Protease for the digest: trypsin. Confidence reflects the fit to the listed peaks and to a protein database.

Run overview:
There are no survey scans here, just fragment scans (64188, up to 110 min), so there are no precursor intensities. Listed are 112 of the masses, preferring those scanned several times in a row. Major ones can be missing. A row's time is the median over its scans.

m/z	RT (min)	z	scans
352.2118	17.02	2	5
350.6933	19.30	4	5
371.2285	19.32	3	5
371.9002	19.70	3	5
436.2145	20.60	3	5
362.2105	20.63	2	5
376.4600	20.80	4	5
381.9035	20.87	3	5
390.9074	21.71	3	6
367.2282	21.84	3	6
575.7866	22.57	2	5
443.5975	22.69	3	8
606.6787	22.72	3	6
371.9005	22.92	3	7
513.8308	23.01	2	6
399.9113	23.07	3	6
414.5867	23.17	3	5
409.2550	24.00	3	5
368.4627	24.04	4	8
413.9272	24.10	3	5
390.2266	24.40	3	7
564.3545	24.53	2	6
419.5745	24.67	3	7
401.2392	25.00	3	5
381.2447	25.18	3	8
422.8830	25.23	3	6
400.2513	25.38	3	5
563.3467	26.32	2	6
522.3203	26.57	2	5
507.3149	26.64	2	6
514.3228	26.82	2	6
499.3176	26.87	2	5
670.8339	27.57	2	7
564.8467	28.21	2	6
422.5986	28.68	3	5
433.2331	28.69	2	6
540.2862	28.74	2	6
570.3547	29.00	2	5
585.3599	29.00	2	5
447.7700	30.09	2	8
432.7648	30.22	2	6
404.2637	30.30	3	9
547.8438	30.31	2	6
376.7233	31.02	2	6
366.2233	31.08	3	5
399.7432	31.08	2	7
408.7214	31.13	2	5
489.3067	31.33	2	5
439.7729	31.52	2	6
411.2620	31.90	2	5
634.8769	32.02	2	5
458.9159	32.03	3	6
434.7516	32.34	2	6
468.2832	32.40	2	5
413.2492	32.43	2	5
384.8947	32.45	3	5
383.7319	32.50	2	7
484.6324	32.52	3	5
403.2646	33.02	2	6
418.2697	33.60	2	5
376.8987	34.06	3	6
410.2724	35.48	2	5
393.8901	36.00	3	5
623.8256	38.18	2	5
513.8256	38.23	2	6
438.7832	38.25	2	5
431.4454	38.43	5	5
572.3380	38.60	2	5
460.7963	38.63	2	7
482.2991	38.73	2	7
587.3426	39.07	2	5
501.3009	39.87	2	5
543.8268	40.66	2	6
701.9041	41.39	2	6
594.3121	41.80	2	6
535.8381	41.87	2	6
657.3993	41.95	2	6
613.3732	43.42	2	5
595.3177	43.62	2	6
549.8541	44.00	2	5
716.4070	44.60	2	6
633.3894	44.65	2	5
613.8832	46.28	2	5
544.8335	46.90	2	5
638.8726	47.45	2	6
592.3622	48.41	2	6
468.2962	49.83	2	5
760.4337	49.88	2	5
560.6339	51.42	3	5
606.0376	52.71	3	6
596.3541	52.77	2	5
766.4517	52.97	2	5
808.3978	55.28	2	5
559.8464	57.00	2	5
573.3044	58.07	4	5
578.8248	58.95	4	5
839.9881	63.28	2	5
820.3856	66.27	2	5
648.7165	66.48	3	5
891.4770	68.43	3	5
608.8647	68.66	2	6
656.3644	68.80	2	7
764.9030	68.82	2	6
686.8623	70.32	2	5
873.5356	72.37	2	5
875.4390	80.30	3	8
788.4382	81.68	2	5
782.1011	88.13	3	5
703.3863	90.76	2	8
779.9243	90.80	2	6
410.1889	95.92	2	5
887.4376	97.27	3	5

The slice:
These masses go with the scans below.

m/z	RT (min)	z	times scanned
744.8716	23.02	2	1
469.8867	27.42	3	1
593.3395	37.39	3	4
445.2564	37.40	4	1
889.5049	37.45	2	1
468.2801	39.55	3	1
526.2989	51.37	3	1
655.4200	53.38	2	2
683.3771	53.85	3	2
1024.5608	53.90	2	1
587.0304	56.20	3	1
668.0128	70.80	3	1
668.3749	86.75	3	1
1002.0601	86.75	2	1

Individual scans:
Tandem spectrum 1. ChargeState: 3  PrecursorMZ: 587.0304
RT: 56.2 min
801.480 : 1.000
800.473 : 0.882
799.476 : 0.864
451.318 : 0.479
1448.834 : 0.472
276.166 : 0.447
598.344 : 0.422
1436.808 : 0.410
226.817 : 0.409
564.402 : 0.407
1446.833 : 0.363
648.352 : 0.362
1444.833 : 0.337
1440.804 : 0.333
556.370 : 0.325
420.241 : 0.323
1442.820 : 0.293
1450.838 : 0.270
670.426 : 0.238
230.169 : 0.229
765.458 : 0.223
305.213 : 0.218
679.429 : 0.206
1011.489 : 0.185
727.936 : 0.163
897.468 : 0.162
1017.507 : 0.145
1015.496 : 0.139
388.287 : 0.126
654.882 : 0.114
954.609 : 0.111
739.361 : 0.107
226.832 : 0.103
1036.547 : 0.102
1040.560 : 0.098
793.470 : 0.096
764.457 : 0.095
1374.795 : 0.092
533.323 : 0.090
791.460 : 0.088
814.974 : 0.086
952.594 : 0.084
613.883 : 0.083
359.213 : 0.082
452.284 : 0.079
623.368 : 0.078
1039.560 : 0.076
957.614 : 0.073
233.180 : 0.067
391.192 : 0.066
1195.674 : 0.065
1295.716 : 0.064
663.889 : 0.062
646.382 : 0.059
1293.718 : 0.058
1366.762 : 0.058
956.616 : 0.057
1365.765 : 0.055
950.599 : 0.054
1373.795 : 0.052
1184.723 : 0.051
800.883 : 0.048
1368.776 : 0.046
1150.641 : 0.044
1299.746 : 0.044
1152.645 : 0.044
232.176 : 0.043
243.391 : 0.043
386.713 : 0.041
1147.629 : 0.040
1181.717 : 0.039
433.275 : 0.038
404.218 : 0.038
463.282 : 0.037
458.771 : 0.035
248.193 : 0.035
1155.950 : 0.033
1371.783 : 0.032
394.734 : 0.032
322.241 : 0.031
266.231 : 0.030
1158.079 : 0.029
Interpretation: (tmtpro)-DLDK(tmtpro)DLK(tmtpro)
Certainty: 99%
Peak identities: whole tag (305.213) | b1 (420.241) | y1 (451.318) | b2 (533.323) | y4²⁺ (556.370) | y2 (564.402) | b5²⁺ (598.344) | y5²⁺ (613.883) | b3 (648.352) | b6²⁺ (654.882) | y6²⁺ (670.426) | y3 (679.429) | b5 (1195.674)

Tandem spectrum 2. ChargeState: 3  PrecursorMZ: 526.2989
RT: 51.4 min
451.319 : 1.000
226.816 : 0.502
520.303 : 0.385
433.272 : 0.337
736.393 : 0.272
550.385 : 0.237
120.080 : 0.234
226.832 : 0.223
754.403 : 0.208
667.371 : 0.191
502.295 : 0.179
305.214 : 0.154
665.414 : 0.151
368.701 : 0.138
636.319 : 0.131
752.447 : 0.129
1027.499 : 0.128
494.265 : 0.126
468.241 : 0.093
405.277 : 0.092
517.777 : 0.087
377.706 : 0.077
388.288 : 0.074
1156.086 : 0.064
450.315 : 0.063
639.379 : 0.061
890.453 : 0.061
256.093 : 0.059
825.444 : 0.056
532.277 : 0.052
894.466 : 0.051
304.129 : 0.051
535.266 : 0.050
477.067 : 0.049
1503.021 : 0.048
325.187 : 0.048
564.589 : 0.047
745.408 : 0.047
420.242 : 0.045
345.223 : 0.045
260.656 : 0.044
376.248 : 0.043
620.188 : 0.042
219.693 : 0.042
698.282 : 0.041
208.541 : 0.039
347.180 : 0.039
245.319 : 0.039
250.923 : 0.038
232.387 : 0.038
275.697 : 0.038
Interpretation: (tmtpro)-QSFSASDVK(tmtpro)
Certainty: 99%
Peak identities: imm F (120.080) | y2²⁺ (275.697) | whole tag (305.214) | a1 (405.277) | b1 (433.272) | y1 (451.319) | b2-H2O (502.295) | b2 (520.303) | y2 (550.385) | a3 (639.379) | y3 (665.414) | b3 (667.371) | b4-H2O (736.393) | y4 (752.447) | b4 (754.403) | b5 (825.444) | b6-H2O (894.466) | b7 (1027.499)

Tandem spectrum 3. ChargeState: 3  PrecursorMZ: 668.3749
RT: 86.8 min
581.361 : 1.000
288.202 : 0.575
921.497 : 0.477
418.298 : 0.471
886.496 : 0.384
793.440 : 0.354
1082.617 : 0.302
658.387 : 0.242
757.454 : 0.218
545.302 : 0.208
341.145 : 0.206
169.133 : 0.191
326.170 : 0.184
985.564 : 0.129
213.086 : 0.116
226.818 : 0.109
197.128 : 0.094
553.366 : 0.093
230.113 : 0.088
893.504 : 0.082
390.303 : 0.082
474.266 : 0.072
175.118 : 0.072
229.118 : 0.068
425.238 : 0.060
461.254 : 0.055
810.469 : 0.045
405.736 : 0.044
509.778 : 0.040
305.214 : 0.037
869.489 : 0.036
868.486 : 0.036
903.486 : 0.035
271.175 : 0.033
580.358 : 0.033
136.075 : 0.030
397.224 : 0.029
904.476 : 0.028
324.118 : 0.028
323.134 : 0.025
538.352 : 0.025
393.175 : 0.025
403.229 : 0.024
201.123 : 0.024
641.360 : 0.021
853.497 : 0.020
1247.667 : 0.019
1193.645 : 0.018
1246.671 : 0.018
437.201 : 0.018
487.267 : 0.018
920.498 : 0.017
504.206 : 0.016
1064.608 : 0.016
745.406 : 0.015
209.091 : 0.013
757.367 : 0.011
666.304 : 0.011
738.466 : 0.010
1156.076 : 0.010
Interpretation: (tmtpro)-LYPDQPVEVLAADLR
Certainty: 99%
Peak identities: imm Y (136.075) | PV-CO internal (169.133) | y1 (175.118) | PV internal (197.128) | VE-CO internal (201.123) | PD internal (213.086) | VE internal (229.118) | y2-NH3 (271.175) | y2 (288.202) | whole tag (305.214) | PVE internal (326.170) | PDQ internal (341.145) | a1 (390.303) | y3 (403.229) | b1 (418.298) | PVEV internal (425.238) | y4 (474.266) | YPDQ internal (504.206) | y5 (545.302) | a2 (553.366) | b2 (581.361) | y6-NH3 (641.360) | y6 (658.387) | PDQPVE internal (666.304) | y7 (757.454) | b4 (793.440) | y8-H2O (868.486) | y8-H2O iso1 (869.489) | y8 (886.496) | a5 (893.504) | b5-H2O (903.486) | b5-NH3 (904.476) | b5 (921.497) | y9 (985.564) | y10-H2O (1064.608) | y10 (1082.617) | y11-NH3 (1193.645) | b8 (1246.671) | b8 iso1 (1247.667)

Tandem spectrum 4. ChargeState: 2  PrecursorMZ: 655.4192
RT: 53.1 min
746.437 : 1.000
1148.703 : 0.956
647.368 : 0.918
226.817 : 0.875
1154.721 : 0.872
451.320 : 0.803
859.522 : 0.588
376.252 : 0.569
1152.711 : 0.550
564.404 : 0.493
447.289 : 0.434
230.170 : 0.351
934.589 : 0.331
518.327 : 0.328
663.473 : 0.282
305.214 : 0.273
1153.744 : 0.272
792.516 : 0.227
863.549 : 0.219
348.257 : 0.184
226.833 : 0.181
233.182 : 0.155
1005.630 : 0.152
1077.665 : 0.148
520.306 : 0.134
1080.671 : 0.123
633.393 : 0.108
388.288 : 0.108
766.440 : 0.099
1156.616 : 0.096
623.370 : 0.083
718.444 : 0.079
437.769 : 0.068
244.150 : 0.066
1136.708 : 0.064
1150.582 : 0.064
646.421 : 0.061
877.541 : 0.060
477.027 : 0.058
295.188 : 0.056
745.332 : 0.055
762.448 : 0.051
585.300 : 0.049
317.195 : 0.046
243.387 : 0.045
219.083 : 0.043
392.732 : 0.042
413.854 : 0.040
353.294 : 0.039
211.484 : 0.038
Interpretation: (tmtpro)-AAAEVIK(tmtpro)
Certainty: 95%
Peak identities: whole tag (305.214) | a1 (348.257) | b1 (376.252) | b2 (447.289) | y1 (451.320) | b3 (518.327) | y2 (564.404) | precursor-H2O²⁺ (646.421) | b4 (647.368) | y3 (663.473) | a5 (718.444) | b5 (746.437) | y4 (792.516) | b6 (859.522) | y5 (863.549) | y6 (934.589)

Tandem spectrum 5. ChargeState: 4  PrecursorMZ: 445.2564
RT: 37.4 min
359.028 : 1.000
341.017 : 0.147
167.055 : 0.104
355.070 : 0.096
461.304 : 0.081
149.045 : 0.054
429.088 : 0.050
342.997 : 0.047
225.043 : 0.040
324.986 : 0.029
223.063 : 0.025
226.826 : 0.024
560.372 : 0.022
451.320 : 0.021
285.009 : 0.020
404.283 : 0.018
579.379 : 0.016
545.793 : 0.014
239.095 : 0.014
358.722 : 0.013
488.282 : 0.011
Interpretation: (tmtpro)-VGVQN(deam)GTTHQK(tmtpro)
Certainty: 85%
Also possible: another sequence or form [15%]
Peak identities: y3²⁺ (358.722) | b1 (404.283) | y1 (451.320) | b2 (461.304) | y6²⁺ (488.282) | y7²⁺ (545.793) | b3 (560.372) | y2 (579.379)

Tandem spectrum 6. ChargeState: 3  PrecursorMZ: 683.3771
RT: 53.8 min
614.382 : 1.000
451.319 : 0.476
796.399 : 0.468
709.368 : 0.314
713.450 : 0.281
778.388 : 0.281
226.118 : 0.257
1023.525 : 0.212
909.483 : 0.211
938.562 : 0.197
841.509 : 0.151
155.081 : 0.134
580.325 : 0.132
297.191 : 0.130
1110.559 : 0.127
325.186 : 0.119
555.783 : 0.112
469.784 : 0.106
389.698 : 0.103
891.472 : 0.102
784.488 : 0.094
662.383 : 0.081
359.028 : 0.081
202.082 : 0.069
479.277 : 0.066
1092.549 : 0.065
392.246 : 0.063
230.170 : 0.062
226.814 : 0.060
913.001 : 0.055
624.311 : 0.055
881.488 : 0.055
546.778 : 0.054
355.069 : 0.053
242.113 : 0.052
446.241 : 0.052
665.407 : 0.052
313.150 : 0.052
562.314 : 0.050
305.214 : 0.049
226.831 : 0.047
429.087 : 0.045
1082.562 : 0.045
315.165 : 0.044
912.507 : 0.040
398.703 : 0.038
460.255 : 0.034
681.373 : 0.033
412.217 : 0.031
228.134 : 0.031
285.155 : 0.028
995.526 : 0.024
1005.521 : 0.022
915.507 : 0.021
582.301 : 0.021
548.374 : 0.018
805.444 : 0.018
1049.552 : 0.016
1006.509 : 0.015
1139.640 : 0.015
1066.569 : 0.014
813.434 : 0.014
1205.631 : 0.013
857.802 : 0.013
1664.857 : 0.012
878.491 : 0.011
Interpretation: (tmtpro)-SSTESLNSPGAVYK(tmtpro)
Certainty: 99%
Peak identities: PG internal (155.081) | NS internal (202.082) | PGA internal (226.118) | LN internal (228.134) | SPG internal (242.113) | whole tag (305.214) | SPGA internal (313.150) | SLN internal (315.165) | PGAV internal (325.186) | b1 (392.246) | LNSP internal (412.217) | y1 (451.319) | y6²⁺ (469.784) | b2 (479.277) | b3-H2O (562.314) | b3 (580.325) | y2 (614.382) | a4 (681.373) | b4 (709.368) | y3 (713.450) | b5-H2O (778.388) | y4 (784.488) | b5 (796.399) | y5 (841.509) | a6 (881.488) | b6-H2O (891.472) | b6 (909.483) | y6 (938.562) | a7 (995.526) | b7-H2O (1005.521) | b7-NH3 (1006.509) | b7 (1023.525) | a8 (1082.562) | b8-H2O (1092.549) | b8 (1110.559) | y8 (1139.640)

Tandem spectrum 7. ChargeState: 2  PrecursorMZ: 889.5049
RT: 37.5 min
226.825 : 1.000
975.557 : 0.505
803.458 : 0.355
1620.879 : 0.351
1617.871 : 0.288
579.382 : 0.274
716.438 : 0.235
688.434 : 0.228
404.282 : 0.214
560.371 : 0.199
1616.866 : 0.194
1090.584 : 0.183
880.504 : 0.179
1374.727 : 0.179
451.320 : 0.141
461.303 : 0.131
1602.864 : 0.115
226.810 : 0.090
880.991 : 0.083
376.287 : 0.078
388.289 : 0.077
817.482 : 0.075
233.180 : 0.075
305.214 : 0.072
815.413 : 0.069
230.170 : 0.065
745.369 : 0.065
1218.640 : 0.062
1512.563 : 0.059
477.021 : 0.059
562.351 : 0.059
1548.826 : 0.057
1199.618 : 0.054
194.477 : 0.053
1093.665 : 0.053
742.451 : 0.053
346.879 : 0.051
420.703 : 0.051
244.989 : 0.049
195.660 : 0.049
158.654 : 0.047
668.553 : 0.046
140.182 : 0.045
Same neutral mass as scan 5, at another charge and at about the same time. Shared peaks include that scan's b1, b2, b3, y1 and y2.
Interpretation: (tmtpro)-VGVQN(deam)GTTHQK(tmtpro)
Certainty: 99%
Peak identities: whole tag (305.214) | a1 (376.287) | b1 (404.282) | y1 (451.320) | b2 (461.303) | b3 (560.371) | y2-NH3 (562.351) | y2 (579.382) | b4 (688.434) | y3 (716.438) | b5 (803.458) | y4 (817.482) | precursor-H2O²⁺ (880.504) | precursor-NH3²⁺ (880.991) | y6 (975.557) | y7 (1090.584) | b9 (1199.618) | y8 (1218.640) | y10 (1374.727)

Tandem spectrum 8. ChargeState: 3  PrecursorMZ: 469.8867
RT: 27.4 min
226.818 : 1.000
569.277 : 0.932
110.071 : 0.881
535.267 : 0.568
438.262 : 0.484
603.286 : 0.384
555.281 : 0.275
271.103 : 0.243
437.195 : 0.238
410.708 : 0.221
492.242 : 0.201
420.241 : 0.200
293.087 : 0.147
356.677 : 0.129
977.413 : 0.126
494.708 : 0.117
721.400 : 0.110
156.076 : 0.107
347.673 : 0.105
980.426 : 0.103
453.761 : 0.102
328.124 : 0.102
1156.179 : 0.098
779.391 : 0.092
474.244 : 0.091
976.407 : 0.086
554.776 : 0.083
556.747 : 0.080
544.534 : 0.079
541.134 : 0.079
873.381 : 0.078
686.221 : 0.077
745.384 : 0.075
Interpretation: (tmtpro)-DDERYPGHD
Certainty: 99%
Peak identities: imm H (110.071) | y2 (271.103) | y3 (328.124) | b4²⁺ (410.708) | b1 (420.241) | y7²⁺ (437.195) | RYPG internal (474.244) | b5²⁺ (492.242) | y8²⁺ (494.708) | b2 (535.267) | b7²⁺ (569.277) | y7 (873.381)

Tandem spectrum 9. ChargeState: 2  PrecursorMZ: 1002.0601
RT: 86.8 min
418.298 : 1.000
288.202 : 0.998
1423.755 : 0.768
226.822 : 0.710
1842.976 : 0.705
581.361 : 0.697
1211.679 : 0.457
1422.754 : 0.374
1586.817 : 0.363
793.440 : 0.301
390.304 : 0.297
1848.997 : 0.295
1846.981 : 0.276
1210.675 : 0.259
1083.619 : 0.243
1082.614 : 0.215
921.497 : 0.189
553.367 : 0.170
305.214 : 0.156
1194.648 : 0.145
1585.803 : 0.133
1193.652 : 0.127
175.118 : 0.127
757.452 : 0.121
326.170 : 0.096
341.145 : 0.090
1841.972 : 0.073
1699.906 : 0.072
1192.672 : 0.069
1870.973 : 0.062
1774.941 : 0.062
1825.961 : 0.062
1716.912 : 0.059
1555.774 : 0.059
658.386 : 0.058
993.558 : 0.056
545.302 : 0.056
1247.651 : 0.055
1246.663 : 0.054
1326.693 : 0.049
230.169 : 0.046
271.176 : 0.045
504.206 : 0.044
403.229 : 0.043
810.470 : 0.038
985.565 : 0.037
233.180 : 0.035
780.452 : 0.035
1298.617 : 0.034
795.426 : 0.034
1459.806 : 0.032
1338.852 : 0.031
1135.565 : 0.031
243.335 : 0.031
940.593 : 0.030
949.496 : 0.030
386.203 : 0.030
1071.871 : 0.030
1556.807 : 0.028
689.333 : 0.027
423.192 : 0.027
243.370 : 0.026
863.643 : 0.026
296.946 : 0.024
The same neutral mass as scan 3, at another charge and at about the same time. Shared peaks include that scan's y1, y2, y3, y5, y6, y7, y9 and y10.
Interpretation: (tmtpro)-LYPDQPVEVLAADLR
Certainty: 99%
Peak identities: y1 (175.118) | y2-NH3 (271.176) | y2 (288.202) | whole tag (305.214) | PVE internal (326.170) | PDQ internal (341.145) | y3-NH3 (386.203) | a1 (390.304) | y3 (403.229) | b1 (418.298) | YPDQ internal (504.206) | y5 (545.302) | a2 (553.367) | b2 (581.361) | y6 (658.386) | y7 (757.452) | b4 (793.440) | b5 (921.497) | y9 (985.565) | y10 (1082.614) | y10 iso1 (1083.619) | y11-H2O (1192.672) | y11-NH3 (1193.652) | y11-NH3 iso1 (1194.648) | y11 (1210.675) | b8 (1246.663) | y13 (1422.754) | y14 (1585.803)

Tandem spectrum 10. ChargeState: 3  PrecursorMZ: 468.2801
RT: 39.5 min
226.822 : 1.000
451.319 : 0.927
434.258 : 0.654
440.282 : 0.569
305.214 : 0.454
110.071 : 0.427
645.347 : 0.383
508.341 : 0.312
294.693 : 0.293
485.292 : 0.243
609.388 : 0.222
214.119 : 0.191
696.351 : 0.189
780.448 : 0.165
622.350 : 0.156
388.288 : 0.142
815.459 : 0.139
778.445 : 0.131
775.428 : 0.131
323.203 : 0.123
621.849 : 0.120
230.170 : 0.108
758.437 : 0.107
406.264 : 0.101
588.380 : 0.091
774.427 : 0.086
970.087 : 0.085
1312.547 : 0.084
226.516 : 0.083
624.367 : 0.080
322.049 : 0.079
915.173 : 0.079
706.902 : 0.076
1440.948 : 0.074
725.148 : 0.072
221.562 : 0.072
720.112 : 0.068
Interpretation: (tmtpro)-EPGGLGHK(tmtpro)
Certainty: 98%
Peak identities: imm H (110.071) | y2²⁺ (294.693) | whole tag (305.214) | y3²⁺ (323.203) | a1 (406.264) | b1 (434.258) | y1 (451.319) | y7²⁺ (485.292) | y2 (588.380) | b4 (645.347) | b5 (758.437) | b6 (815.459)

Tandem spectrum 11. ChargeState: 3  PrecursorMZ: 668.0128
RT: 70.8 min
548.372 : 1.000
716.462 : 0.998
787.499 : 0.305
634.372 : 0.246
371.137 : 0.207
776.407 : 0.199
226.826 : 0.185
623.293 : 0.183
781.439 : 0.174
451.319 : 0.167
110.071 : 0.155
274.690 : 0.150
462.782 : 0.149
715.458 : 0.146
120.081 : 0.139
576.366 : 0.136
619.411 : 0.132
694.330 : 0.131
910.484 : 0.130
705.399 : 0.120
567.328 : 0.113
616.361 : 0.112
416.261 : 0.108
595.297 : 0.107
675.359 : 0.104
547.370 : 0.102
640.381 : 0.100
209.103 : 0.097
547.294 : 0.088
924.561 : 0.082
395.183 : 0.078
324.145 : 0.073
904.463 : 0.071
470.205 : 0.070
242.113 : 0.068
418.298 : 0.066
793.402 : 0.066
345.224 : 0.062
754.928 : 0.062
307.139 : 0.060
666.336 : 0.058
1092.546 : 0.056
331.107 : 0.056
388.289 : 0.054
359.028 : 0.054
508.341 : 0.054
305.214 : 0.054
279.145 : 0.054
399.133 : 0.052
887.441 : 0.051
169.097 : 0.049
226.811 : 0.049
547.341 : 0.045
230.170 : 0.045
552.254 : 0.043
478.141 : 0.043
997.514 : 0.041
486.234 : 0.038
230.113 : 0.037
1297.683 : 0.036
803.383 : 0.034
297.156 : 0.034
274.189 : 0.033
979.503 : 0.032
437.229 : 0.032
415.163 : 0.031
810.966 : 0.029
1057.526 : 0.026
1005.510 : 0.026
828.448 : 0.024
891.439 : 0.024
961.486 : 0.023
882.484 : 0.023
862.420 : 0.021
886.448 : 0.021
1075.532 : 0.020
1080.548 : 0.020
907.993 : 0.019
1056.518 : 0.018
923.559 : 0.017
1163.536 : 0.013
Interpretation: (tmtpro)-LESFESTQTQMAGLR
Certainty: 99%
Peak identities: imm F (120.081) | whole tag (305.214) | y3 (345.224) | y4 (416.261) | b1 (418.298) | b2 (547.341) | b3-H2O (616.361) | b3 (634.372) | y6 (675.359) | y7 (776.407) | b4 (781.439) | a5 (882.484) | y8-H2O (886.448) | y8-NH3 (887.441) | y8 (904.463) | b5 (910.484) | b6-H2O (979.503) | b6 (997.514) | y9 (1005.510) | b7-H2O (1080.548) | y10 (1092.546)

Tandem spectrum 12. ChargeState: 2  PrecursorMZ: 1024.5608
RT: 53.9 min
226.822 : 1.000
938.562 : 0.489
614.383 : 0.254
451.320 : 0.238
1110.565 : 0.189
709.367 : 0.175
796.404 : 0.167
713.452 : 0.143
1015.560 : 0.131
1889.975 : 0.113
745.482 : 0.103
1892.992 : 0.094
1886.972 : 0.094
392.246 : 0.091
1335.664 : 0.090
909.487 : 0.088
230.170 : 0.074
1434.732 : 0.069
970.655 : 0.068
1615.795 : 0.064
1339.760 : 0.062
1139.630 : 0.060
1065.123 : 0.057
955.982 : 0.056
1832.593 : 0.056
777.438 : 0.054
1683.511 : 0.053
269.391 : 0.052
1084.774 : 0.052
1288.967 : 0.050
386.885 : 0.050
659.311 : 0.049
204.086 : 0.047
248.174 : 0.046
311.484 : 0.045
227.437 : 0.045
The same neutral mass as scan 6, at another charge and at about the same time. Shared peaks include that scan's b5, b6, b8, y1, y2, y3, y6 and y8.
Interpretation: (tmtpro)-SSTESLNSPGAVYK(tmtpro)
Certainty: 99%
Peak identities: b1 (392.246) | y1 (451.320) | y2 (614.383) | b4 (709.367) | y3 (713.452) | b5 (796.404) | b6 (909.487) | y6 (938.562) | precursor-H2O²⁺ (1015.560) | b8 (1110.565) | y8 (1139.630) | b11 (1335.664) | y10 (1339.760) | b12 (1434.732)

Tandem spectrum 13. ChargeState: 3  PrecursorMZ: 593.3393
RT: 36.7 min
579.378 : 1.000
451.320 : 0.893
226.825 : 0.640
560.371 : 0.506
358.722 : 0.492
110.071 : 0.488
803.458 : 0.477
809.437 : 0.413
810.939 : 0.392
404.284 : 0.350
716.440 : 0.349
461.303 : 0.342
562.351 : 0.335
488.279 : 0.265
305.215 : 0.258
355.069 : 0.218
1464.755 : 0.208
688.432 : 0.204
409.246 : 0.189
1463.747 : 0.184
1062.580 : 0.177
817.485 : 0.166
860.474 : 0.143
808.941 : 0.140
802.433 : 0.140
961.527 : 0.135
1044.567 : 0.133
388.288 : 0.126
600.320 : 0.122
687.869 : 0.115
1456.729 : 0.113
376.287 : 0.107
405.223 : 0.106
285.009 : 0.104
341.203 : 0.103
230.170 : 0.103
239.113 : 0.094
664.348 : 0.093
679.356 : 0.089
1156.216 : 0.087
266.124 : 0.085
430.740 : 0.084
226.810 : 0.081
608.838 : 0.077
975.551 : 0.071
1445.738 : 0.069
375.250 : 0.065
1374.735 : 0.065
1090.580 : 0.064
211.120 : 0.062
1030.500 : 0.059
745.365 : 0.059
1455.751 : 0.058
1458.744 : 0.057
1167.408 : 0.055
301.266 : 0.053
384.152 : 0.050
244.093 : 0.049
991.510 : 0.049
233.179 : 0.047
Same neutral mass as scan 5, at another charge. Recurring here: that scan's b1, b2, b3, y1, y2, y3²⁺ and y6²⁺.
Interpretation: (tmtpro)-VGVQN(deam)GTTHQK(tmtpro)
Certainty: 99%
Peak identities: imm H (110.071) | TH-CO internal (211.120) | TH internal (239.113) | QN(deam) internal (244.093) | HQ internal (266.124) | whole tag (305.215) | y3²⁺ (358.722) | a1 (376.287) | b1 (404.284) | y4²⁺ (409.246) | y1 (451.320) | b2 (461.303) | y6²⁺ (488.279) | b3 (560.371) | y2-NH3 (562.351) | y2 (579.378) | b9²⁺ (600.320) | b10²⁺ (664.348) | y10-NH3²⁺ (679.356) | y10²⁺ (687.869) | b4 (688.432) | y3 (716.440) | b5 (803.458) | y4 (817.485) | b6 (860.474) | b7 (961.527) | y6 (975.551) | b8-H2O (1044.567) | b8 (1062.580) | y7 (1090.580) | y10 (1374.735)

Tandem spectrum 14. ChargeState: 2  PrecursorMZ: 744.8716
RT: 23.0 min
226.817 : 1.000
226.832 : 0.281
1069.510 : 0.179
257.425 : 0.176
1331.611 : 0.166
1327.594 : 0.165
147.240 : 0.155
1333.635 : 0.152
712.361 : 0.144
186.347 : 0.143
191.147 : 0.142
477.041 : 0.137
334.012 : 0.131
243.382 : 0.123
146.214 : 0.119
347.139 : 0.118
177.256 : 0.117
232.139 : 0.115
Interpretation: unidentified

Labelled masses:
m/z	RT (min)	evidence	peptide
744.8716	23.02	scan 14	no label
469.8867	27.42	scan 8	(tmtpro)-DDERYPGHD
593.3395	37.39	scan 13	(tmtpro)-VGVQN(deam)GTTHQK(tmtpro)
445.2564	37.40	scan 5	(tmtpro)-VGVQN(deam)GTTHQK(tmtpro)
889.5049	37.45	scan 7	(tmtpro)-VGVQN(deam)GTTHQK(tmtpro)
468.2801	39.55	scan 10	(tmtpro)-EPGGLGHK(tmtpro)
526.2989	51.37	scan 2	(tmtpro)-QSFSASDVK(tmtpro)
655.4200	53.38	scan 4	(tmtpro)-AAAEVIK(tmtpro)
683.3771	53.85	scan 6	(tmtpro)-SSTESLNSPGAVYK(tmtpro)
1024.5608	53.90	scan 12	(tmtpro)-SSTESLNSPGAVYK(tmtpro)
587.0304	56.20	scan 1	(tmtpro)-DLDK(tmtpro)DLK(tmtpro)
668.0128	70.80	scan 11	(tmtpro)-LESFESTQTQMAGLR
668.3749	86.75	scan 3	(tmtpro)-LYPDQPVEVLAADLR
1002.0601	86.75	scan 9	(tmtpro)-LYPDQPVEVLAADLR